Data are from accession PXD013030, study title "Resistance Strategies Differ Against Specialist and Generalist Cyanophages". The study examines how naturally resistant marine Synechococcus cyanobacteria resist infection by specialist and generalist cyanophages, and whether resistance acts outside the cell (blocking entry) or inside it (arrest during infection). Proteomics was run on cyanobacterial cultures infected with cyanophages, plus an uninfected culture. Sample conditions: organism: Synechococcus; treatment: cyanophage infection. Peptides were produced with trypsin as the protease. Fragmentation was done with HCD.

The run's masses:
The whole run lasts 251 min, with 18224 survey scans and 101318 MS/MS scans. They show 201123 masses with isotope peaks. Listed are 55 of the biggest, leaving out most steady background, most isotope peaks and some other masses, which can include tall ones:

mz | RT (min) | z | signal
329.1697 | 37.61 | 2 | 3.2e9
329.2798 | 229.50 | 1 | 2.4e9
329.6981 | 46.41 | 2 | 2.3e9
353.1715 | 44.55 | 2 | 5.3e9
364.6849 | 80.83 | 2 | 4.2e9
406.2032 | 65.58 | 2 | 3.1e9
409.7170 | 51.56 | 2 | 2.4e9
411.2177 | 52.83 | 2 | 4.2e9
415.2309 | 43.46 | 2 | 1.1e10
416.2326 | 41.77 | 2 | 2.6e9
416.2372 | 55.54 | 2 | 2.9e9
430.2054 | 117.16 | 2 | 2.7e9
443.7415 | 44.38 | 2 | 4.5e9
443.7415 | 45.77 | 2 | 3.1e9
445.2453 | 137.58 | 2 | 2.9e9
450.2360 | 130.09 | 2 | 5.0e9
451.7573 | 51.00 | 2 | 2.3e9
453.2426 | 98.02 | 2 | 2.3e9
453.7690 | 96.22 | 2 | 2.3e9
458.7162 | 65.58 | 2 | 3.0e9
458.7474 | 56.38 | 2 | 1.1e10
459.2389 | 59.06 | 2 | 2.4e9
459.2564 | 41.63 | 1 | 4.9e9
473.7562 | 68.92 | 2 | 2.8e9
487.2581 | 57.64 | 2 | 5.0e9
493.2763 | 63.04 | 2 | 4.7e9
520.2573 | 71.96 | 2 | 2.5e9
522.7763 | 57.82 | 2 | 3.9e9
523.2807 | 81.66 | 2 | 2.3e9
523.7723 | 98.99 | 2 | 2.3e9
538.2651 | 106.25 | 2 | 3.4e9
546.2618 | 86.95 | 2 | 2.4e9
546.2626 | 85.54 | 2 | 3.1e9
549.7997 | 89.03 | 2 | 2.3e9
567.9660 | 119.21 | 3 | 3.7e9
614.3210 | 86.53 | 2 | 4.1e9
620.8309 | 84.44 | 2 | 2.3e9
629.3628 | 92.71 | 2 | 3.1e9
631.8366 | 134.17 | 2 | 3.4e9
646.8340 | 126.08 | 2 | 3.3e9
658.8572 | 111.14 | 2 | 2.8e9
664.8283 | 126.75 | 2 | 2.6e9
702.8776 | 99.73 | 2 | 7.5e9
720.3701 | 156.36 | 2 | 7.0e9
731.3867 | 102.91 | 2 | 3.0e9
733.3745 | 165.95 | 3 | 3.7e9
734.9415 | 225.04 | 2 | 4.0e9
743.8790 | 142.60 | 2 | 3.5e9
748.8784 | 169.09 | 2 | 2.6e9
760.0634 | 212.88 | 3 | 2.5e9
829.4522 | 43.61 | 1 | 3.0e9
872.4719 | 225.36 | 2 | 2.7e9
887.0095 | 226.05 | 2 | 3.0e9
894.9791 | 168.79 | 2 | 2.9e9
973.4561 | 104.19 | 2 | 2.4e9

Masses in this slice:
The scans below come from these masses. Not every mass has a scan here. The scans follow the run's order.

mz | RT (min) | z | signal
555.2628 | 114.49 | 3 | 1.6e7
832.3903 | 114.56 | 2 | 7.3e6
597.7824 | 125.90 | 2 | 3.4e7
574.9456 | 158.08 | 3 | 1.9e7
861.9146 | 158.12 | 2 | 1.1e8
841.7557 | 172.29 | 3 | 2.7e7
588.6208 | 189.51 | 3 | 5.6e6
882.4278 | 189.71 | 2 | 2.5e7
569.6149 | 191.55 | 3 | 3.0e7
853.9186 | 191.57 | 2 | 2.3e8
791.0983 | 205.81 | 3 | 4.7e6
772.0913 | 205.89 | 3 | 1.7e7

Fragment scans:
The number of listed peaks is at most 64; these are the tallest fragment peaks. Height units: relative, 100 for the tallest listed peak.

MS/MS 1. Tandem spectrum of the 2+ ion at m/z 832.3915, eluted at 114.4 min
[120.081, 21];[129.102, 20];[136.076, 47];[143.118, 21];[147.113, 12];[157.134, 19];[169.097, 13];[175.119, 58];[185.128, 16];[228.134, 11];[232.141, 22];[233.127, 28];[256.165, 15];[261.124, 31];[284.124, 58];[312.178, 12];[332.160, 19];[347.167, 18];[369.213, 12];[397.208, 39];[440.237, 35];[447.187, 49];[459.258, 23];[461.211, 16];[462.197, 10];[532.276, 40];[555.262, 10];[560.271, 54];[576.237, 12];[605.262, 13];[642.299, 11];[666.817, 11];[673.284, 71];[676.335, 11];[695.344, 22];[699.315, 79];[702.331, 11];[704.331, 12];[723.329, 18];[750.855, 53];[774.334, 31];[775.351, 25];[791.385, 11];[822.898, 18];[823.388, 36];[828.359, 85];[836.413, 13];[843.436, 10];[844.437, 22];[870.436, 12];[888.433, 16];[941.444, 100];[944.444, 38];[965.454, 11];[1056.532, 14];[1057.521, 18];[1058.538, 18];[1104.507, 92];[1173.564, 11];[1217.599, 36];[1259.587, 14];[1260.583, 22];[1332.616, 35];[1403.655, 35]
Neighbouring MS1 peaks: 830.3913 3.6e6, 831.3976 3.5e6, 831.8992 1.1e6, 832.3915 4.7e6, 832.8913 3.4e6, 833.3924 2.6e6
Interpretation: YPADLYLEGSDQHR
Match confidence: confident
Could also be: none found
Fragment assignments:
| m/z | ion |
|---|---|
| 175.119 | y1 |
| 312.178 | y2 |
| 440.237 | y3 |
| 555.262 | y4 |
| 642.299 | y5 |
| 699.315 | y6 |
| 828.359 | y7 |
| 941.444 | y8 |
| 1104.507 | y9 |
| 1217.599 | y10 |
| 1332.616 | y11 |
| 666.817 | y11²⁺ |
| 1403.655 | y12 |
| 702.331 | y12²⁺ |
| 750.855 | y13²⁺ |
| 261.124 | b2 |
| 332.160 | b3 |
| 447.187 | b4 |
| 560.271 | b5 |
| 723.329 | b6 |
| 836.413 | b7 |
| 965.454 | b8 |
| 233.127 | a2 |
| 532.276 | a5 |
| 695.344 | a6 |
| 823.388 | precursor-H2O²⁺ |
| 169.097 | int PA |
| 284.124 | int PAD |
| 397.208 | int PADL |
| 136.076 | immonium Y |

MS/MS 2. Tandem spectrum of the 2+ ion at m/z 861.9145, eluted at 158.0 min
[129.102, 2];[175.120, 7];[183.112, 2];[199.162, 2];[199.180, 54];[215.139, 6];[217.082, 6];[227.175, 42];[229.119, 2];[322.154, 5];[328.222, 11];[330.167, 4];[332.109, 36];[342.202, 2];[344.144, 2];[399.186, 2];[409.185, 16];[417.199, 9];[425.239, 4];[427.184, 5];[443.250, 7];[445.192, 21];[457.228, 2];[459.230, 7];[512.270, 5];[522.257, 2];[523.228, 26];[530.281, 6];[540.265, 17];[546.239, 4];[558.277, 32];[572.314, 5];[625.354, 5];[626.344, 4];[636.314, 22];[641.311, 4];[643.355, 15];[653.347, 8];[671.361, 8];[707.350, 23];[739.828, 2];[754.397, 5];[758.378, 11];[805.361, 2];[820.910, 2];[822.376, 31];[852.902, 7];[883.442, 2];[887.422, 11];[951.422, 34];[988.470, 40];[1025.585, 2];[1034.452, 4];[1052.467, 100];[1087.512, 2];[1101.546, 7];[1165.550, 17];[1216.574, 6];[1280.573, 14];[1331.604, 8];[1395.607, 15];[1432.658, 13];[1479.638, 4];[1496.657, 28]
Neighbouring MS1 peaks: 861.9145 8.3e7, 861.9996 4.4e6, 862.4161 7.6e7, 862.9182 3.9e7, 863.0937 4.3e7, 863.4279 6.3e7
Interpretation: LLTDDITEDALNSM(ox)R
Match confidence: confident
Could also be: none found
Fragment assignments:
| m/z | ion |
|---|---|
| 175.120 | y1 |
| 322.154 | y2 |
| 409.185 | y3 |
| 523.228 | y4 |
| 636.314 | y5 |
| 707.350 | y6 |
| 822.376 | y7 |
| 951.422 | y8 |
| 1052.467 | y9 |
| 1165.550 | y10 |
| 1280.573 | y11 |
| 1395.607 | y12 |
| 1496.657 | y13 |
| 227.175 | b2 |
| 328.222 | b3 |
| 443.250 | b4 |
| 558.277 | b5 |
| 671.361 | b6 |
| 1087.512 | b10 |
| 459.230 | y4-CH4SO |
| 572.314 | y5-CH4SO |
| 643.355 | y6-CH4SO |
| 758.378 | y7-CH4SO |
| 887.422 | y8-CH4SO |
| 988.470 | y9-CH4SO |
| 1034.452 | y9-H2O |
| 1101.546 | y10-CH4SO |
| 1216.574 | y11-CH4SO |
| 1331.604 | y12-CH4SO |
| 1432.658 | y13-CH4SO |
| 1479.638 | y13-NH3 |
| 739.828 | y13-H2O²⁺ |
| 425.239 | b4-H2O |
| 540.265 | b5-H2O |
| 653.347 | b6-H2O |
| 754.397 | b7-H2O |
| 883.442 | b8-H2O |
| 199.180 | a2 |
| 530.281 | a5 |
| 852.902 | precursor-H2O²⁺ |
| 215.139 | int LT |
| 217.082 | int TD |
| 229.119 | int DI |
| 330.167 | int LTD |
| 332.109 | int TDD |
| 344.144 | int DDI |
| 445.192 | int LTDD |

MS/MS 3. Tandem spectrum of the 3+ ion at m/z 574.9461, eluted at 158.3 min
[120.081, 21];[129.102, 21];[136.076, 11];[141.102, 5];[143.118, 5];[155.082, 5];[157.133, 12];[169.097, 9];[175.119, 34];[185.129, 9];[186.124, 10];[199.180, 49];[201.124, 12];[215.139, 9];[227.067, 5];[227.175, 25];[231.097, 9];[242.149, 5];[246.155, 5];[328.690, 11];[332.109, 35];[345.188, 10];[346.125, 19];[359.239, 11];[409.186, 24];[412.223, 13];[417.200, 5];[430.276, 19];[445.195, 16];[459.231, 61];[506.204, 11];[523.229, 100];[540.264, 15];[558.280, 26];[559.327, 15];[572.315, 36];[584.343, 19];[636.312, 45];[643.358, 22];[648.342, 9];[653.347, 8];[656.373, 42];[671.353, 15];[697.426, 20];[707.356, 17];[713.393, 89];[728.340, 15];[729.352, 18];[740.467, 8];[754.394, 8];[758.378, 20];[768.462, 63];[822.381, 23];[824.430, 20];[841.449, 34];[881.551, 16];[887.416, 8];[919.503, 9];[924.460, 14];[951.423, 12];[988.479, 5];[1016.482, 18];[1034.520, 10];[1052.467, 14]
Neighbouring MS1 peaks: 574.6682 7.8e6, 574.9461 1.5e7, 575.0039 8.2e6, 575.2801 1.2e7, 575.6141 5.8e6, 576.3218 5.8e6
Same neutral mass as scan 2, in a different charge state and at about the same time. Shared peaks include that scan's y1, y3, y4, y5, y6, y7, y8 and y9.
Interpretation: LLTDDITEDALNSM(ox)R
Match confidence: confident
Could also be: none found
Fragment assignments:
| m/z | ion |
|---|---|
| 175.119 | y1 |
| 409.186 | y3 |
| 523.229 | y4 |
| 636.312 | y5 |
| 707.356 | y6 |
| 822.381 | y7 |
| 951.423 | y8 |
| 1052.467 | y9 |
| 227.175 | b2 |
| 558.280 | b5 |
| 671.353 | b6 |
| 1016.482 | b9 |
| 345.188 | y3-CH4SO |
| 459.231 | y4-CH4SO |
| 506.204 | y4-NH3 |
| 572.315 | y5-CH4SO |
| 758.378 | y7-CH4SO |
| 887.416 | y8-CH4SO |
| 540.264 | b5-H2O |
| 653.347 | b6-H2O |
| 754.394 | b7-H2O |
| 199.180 | a2 |
| 988.479 | a9 |
| 332.109 | int TDD |
| 346.125 | int TED |
| 445.195 | int LTDD |

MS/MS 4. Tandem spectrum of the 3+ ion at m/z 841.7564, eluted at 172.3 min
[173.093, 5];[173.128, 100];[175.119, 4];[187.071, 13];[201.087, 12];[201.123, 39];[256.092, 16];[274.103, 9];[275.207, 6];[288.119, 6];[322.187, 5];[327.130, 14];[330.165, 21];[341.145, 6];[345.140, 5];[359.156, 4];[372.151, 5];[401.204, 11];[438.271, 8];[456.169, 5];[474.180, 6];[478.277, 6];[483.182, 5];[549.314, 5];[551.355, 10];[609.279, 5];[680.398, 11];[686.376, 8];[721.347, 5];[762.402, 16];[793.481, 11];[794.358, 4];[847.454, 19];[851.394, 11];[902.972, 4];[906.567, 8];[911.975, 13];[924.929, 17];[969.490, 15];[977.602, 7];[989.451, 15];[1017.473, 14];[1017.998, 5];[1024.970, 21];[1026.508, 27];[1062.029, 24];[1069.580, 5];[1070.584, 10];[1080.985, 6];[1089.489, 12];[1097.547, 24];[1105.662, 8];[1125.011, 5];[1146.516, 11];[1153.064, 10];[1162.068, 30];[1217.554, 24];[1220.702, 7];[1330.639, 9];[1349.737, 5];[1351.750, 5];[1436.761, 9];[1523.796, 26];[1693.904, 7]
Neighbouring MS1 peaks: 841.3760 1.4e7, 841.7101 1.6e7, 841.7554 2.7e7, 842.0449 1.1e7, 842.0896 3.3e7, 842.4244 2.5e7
Interpretation: SIEAANDEGISSEDQALLELYKK
Match confidence: confident
Could also be: none found
Fragment assignments:
| m/z | ion |
|---|---|
| 275.207 | y2 |
| 438.271 | y3 |
| 551.355 | y4 |
| 680.398 | y5 |
| 793.481 | y6 |
| 906.567 | y7 |
| 977.602 | y8 |
| 1105.662 | y9 |
| 1349.737 | y11 |
| 1436.761 | y12 |
| 1523.796 | y13 |
| 762.402 | y13²⁺ |
| 1693.904 | y15 |
| 847.454 | y15²⁺ |
| 911.975 | y16²⁺ |
| 969.490 | y17²⁺ |
| 1026.508 | y18²⁺ |
| 1062.029 | y19²⁺ |
| 1097.547 | y20²⁺ |
| 1162.068 | y21²⁺ |
| 201.123 | b2 |
| 330.165 | b3 |
| 401.204 | b4 |
| 902.972 | y16-H2O²⁺ |
| 1017.998 | y18-NH3²⁺ |
| 1153.064 | y21-H2O²⁺ |
| 173.128 | a2 |
| 173.093 | int EA-CO |
| 187.071 | int EG |
| 201.087 | int EA |
| 372.151 | int AAND |

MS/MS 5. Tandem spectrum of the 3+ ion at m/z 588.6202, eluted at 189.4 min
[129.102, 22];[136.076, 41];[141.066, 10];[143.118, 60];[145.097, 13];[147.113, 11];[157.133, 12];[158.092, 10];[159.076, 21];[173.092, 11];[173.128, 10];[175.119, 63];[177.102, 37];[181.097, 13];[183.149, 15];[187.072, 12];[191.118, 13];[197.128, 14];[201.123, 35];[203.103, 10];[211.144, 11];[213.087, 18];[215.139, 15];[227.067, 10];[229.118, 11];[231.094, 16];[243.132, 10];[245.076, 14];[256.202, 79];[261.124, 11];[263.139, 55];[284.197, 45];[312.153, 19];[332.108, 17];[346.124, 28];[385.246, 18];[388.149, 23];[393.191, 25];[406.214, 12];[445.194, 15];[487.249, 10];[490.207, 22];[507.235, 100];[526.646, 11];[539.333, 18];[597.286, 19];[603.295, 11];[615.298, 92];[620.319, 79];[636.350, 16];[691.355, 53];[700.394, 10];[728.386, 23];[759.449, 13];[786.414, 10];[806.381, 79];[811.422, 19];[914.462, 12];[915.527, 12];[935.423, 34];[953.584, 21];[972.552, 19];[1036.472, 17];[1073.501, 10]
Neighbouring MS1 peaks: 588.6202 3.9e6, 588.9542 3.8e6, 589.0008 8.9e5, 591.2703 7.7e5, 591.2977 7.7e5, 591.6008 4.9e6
Interpretation: (cam)-LLTDDITEDALNSMR
Match confidence: leaning
Could also be: none found
Fragment assignments:
| m/z | ion |
|---|---|
| 175.119 | y1 |
| 393.191 | y3 |
| 507.235 | y4 |
| 620.319 | y5 |
| 691.355 | y6 |
| 806.381 | y7 |
| 935.423 | y8 |
| 1036.472 | y9 |
| 284.197 | b2 |
| 385.246 | b3 |
| 615.298 | b5 |
| 728.386 | b6 |
| 1073.501 | b9 |
| 158.092 | y1-NH3 |
| 490.207 | y4-NH3 |
| 603.295 | y5-NH3 |
| 597.286 | b5-H2O |
| 811.422 | b7-H2O |
| 143.118 | a1 |
| 256.202 | a2 |
| 159.076 | int DA-CO |
| 187.072 | int DA |
| 197.128 | int LT-H2O |
| 201.123 | int DI-CO |
| 215.139 | int LT |
| 227.067 | int ED-H2O |
| 229.118 | int DI |
| 245.076 | int ED |
| 332.108 | int TDD |
| 346.124 | int TED |
| 445.194 | int LTDD |

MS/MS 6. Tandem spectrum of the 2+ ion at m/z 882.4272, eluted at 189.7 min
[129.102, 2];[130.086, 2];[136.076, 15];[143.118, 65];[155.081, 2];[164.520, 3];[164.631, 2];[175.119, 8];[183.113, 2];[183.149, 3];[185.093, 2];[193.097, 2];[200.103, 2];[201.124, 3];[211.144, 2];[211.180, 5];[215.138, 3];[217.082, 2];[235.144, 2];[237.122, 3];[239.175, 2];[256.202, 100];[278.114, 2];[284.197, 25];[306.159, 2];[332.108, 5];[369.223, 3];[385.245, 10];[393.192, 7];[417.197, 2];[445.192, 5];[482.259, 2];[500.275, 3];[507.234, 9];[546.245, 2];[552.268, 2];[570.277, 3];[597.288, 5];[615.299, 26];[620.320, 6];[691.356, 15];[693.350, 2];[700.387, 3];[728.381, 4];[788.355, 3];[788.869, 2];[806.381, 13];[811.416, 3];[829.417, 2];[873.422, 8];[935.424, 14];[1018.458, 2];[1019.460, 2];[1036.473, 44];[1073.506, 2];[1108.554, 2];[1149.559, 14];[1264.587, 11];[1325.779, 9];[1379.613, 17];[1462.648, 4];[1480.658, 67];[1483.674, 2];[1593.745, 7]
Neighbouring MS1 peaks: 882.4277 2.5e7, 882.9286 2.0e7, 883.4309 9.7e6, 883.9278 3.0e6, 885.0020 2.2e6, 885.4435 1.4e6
Interpretation: (cam)-LLTDDITEDALNSMR
Match confidence: leaning
Could also be: none found
Fragment assignments:
| m/z | ion |
|---|---|
| 175.119 | y1 |
| 306.159 | y2 |
| 393.192 | y3 |
| 507.234 | y4 |
| 620.320 | y5 |
| 691.356 | y6 |
| 806.381 | y7 |
| 935.424 | y8 |
| 1036.473 | y9 |
| 1149.559 | y10 |
| 1264.587 | y11 |
| 1379.613 | y12 |
| 1480.658 | y13 |
| 1593.745 | y14 |
| 284.197 | b2 |
| 385.245 | b3 |
| 500.275 | b4 |
| 615.299 | b5 |
| 728.381 | b6 |
| 1073.506 | b9 |
| 1018.458 | y9-H2O |
| 1462.648 | y13-H2O |
| 788.869 | y14-NH3²⁺ |
| 482.259 | b4-H2O |
| 597.288 | b5-H2O |
| 811.416 | b7-H2O |
| 143.118 | a1 |
| 256.202 | a2 |
| 700.387 | a6 |
| 873.422 | precursor-H2O²⁺ |
| 215.138 | int LT |
| 217.082 | int TD |
| 332.108 | int TDD |
| 445.192 | int LTDD |
| 1019.460 | y9-H2O+i |

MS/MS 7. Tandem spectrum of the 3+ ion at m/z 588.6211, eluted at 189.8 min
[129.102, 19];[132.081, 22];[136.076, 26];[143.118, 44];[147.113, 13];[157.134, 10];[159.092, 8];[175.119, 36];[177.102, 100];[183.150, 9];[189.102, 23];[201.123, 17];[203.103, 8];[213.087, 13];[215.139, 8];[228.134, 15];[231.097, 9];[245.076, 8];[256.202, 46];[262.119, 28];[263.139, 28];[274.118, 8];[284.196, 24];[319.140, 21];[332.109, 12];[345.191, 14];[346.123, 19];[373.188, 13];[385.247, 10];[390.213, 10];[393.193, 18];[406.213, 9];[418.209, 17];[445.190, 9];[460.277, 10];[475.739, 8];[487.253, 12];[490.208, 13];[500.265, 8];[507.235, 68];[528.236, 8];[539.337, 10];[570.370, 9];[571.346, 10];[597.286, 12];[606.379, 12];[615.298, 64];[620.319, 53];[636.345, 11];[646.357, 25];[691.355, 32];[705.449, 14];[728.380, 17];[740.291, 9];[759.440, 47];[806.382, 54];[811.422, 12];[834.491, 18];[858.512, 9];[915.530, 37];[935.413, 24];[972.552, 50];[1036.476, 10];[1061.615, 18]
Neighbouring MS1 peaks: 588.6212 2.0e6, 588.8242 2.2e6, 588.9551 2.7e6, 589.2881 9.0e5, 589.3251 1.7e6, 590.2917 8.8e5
Interpretation: (cam)-LLTDDITEDALNSMR
Match confidence: leaning
Could also be: none found
Fragment assignments:
| m/z | ion |
|---|---|
| 175.119 | y1 |
| 393.193 | y3 |
| 507.235 | y4 |
| 620.319 | y5 |
| 691.355 | y6 |
| 806.382 | y7 |
| 935.413 | y8 |
| 1036.476 | y9 |
| 284.196 | b2 |
| 385.247 | b3 |
| 500.265 | b4 |
| 615.298 | b5 |
| 728.380 | b6 |
| 490.208 | y4-NH3 |
| 597.286 | b5-H2O |
| 811.422 | b7-H2O |
| 143.118 | a1 |
| 256.202 | a2 |
| 203.103 | int TE-CO |
| 213.087 | int TE-H2O |
| 215.139 | int LT |
| 228.134 | int LN |
| 231.097 | int TE |
| 245.076 | int ED |
| 332.109 | int TDD |
| 346.123 | int TED |
| 445.190 | int LTDD |

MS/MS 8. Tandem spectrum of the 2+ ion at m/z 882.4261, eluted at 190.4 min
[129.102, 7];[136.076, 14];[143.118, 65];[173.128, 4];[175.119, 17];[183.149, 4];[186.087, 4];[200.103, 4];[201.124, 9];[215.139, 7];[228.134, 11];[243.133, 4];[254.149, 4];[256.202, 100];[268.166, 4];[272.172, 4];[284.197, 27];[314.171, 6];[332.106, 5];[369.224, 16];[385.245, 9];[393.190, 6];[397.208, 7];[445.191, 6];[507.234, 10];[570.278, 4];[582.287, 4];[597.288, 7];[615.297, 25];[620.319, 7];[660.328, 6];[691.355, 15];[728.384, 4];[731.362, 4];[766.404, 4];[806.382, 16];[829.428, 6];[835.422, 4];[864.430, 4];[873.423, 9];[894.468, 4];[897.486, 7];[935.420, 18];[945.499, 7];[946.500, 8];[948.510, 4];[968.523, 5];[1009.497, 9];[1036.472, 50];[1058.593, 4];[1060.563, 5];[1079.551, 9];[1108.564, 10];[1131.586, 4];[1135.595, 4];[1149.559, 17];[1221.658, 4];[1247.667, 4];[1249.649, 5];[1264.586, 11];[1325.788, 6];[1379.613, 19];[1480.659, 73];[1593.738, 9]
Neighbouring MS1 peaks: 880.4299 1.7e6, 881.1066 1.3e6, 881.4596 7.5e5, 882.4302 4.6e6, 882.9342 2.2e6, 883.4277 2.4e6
Interpretation: (cam)-LLTDDITEDALNSMR
Match confidence: leaning
Could also be: none found
Fragment assignments:
| m/z | ion |
|---|---|
| 175.119 | y1 |
| 393.190 | y3 |
| 507.234 | y4 |
| 620.319 | y5 |
| 691.355 | y6 |
| 806.382 | y7 |
| 935.420 | y8 |
| 1036.472 | y9 |
| 1149.559 | y10 |
| 1264.586 | y11 |
| 1379.613 | y12 |
| 1480.659 | y13 |
| 1593.738 | y14 |
| 284.197 | b2 |
| 385.245 | b3 |
| 615.297 | b5 |
| 728.384 | b6 |
| 829.428 | b7 |
| 597.288 | b5-H2O |
| 143.118 | a1 |
| 256.202 | a2 |
| 873.423 | precursor-H2O²⁺ |
| 215.139 | int LT |
| 228.134 | int LN |
| 332.106 | int TDD |
| 445.191 | int LTDD |

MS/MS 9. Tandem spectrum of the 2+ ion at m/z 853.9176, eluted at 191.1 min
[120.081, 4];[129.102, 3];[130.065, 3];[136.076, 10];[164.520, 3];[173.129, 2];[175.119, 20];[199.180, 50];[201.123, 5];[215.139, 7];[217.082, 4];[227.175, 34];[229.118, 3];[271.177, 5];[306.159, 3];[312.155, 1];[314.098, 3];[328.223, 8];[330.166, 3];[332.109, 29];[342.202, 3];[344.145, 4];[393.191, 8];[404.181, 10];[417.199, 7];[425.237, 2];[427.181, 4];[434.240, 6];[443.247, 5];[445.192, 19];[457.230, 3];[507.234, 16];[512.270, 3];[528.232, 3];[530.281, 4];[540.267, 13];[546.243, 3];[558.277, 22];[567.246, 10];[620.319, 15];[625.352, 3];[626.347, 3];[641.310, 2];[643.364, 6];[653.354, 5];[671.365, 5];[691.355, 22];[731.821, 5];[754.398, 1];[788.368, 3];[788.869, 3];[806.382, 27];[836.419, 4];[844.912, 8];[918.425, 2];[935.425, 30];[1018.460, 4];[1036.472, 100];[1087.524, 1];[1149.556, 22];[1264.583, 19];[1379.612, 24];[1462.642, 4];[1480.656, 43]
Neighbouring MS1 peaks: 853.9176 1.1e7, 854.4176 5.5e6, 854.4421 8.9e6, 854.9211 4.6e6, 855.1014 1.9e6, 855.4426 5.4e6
Relative to scan 2, the neutral mass is about 15.99 Da lighter. The peaks in common include that scan's b2, b3, b4, b5, b6, b10 and y1. Shifted by that mass: that scan's y2 to 306.159, y3 to 393.191, y4 to 507.234, y5 to 620.319, y6 to 691.355.
Interpretation: LLTDDITEDALNSMR
Match confidence: confident
Could also be: none found
Fragment assignments:
| m/z | ion |
|---|---|
| 175.119 | y1 |
| 306.159 | y2 |
| 393.191 | y3 |
| 507.234 | y4 |
| 620.319 | y5 |
| 691.355 | y6 |
| 806.382 | y7 |
| 935.425 | y8 |
| 1036.472 | y9 |
| 1149.556 | y10 |
| 1264.583 | y11 |
| 1379.612 | y12 |
| 1480.656 | y13 |
| 227.175 | b2 |
| 328.223 | b3 |
| 443.247 | b4 |
| 558.277 | b5 |
| 671.365 | b6 |
| 1087.524 | b10 |
| 788.368 | y7-H2O |
| 1018.460 | y9-H2O |
| 1462.642 | y13-H2O |
| 731.821 | y13-H2O²⁺ |
| 425.237 | b4-H2O |
| 540.267 | b5-H2O |
| 653.354 | b6-H2O |
| 754.398 | b7-H2O |
| 199.180 | a2 |
| 530.281 | a5 |
| 643.364 | a6 |
| 844.912 | precursor-H2O²⁺ |
| 201.123 | int DI-CO |
| 215.139 | int LT |
| 217.082 | int TD |
| 229.118 | int DI |
| 312.155 | int LTD-H2O |
| 314.098 | int TDD-H2O |
| 330.166 | int LTD |
| 332.109 | int TDD |
| 344.145 | int DDI |
| 445.192 | int LTDD |

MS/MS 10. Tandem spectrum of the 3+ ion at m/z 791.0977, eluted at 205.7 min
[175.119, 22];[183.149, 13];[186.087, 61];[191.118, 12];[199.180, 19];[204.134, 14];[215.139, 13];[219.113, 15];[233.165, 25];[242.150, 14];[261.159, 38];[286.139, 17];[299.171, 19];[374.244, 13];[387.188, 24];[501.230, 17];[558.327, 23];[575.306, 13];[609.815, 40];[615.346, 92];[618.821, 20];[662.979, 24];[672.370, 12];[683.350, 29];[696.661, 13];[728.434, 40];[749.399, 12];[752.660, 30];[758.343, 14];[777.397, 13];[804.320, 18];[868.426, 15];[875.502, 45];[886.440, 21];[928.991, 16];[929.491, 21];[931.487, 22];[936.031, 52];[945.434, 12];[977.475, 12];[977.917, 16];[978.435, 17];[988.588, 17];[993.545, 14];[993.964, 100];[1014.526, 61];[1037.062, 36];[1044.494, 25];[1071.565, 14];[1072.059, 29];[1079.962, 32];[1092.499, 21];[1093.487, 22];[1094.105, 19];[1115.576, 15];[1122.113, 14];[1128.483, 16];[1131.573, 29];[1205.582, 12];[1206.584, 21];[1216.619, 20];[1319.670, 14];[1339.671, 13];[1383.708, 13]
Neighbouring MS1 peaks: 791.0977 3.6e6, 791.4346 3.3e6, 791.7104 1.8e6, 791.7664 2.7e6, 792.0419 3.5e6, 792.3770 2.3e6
Interpretation: (cam)-AGLSDPNRPIASFLFLGPTGVGK
Match confidence: leaning
Could also be: (cam)-AGLSDPNRPIASFIFLGPTGVGK - doubtful
I/L variants: identical fragment masses.
Fragment assignments (first sequence):
| m/z | ion |
|---|---|
| 204.134 | y2 |
| 558.327 | y6 |
| 615.346 | y7 |
| 728.434 | y8 |
| 875.502 | y9 |
| 988.588 | y10 |
| 936.031 | y18²⁺ |
| 993.545 | y19²⁺ |
| 1037.062 | y20²⁺ |
| 1122.113 | y22²⁺ |
| 186.087 | b2 |
| 299.171 | b3 |
| 501.230 | b5 |
| 868.426 | b8 |
| 575.306 | b11²⁺ |
| 618.821 | b12²⁺ |
| 1383.708 | b13 |
| 609.815 | b12-H2O²⁺ |
| 683.350 | b13-H2O²⁺ |
| 374.244 | int LFL |

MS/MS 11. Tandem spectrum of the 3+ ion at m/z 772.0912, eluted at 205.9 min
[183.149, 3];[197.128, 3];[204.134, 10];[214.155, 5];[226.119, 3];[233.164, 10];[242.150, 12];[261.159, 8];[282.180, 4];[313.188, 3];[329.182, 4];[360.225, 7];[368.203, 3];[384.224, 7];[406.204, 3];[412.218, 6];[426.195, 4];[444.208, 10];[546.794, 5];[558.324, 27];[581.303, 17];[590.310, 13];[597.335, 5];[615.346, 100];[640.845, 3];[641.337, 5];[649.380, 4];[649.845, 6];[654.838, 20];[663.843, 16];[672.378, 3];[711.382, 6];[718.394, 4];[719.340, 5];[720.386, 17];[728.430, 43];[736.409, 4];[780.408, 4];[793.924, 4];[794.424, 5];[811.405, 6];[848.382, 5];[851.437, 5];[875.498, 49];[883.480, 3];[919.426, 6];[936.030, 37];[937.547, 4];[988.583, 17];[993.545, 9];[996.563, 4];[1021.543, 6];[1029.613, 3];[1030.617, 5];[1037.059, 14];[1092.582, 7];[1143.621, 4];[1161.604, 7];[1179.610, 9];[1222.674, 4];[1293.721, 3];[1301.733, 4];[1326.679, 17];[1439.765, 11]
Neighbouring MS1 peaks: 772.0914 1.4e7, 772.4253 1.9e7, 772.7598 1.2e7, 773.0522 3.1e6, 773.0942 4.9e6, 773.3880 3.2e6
Interpretation: AGLSDPNRPIASFLFLGPTGVGK
Match confidence: tentative
Could also be: AGLSDPNRPIASFIFLGPTGVGK - tentative
I/L variants: identical fragment masses.
Fragment assignments (first sequence):
| m/z | ion |
|---|---|
| 204.134 | y2 |
| 360.225 | y4 |
| 558.324 | y6 |
| 615.346 | y7 |
| 728.430 | y8 |
| 875.498 | y9 |
| 988.583 | y10 |
| 1222.674 | y12 |
| 1293.721 | y13 |
| 936.030 | y18²⁺ |
| 993.545 | y19²⁺ |
| 1037.059 | y20²⁺ |
| 242.150 | b3 |
| 329.182 | b4 |
| 444.208 | b5 |
| 811.405 | b8 |
| 406.204 | b8²⁺ |
| 1021.543 | b10 |
| 1092.582 | b11 |
| 546.794 | b11²⁺ |
| 1179.610 | b12 |
| 590.310 | b12²⁺ |
| 1326.679 | b13 |
| 663.843 | b13²⁺ |
| 1439.765 | b14 |
| 720.386 | b14²⁺ |
| 793.924 | b15²⁺ |
| 597.335 | y7-H2O |
| 426.195 | b5-H2O |
| 1161.604 | b12-H2O |
| 581.303 | b12-H2O²⁺ |
| 654.838 | b13-H2O²⁺ |
| 711.382 | b14-H2O²⁺ |
| 214.155 | a3 |
| 233.164 | int FL-CO |
| 261.159 | int FL |
| 282.180 | int PIA |
| 368.203 | int PNR |
| 412.218 | int PTGVG |
| 649.380 | int PNRPIA |
| 794.424 | b15²⁺+i |

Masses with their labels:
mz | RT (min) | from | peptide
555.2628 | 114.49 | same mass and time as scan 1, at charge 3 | YPADLYLEGSDQHR
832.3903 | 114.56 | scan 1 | YPADLYLEGSDQHR
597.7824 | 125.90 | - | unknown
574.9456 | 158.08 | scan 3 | LLTDDITEDALNSM(ox)R
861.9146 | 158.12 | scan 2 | LLTDDITEDALNSM(ox)R
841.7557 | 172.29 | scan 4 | SIEAANDEGISSEDQALLELYKK
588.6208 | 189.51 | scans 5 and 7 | (cam)-LLTDDITEDALNSMR (uncertain)
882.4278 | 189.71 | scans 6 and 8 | (cam)-LLTDDITEDALNSMR (uncertain)
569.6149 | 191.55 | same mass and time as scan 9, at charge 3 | LLTDDITEDALNSMR
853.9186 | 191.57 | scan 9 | LLTDDITEDALNSMR
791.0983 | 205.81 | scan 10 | (cam)-AGLSDPNRPIASFLFLGPTGVGK (I or L uncertain)
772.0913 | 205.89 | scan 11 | AGLSDPNRPIASFLFLGPTGVGK (I or L uncertain)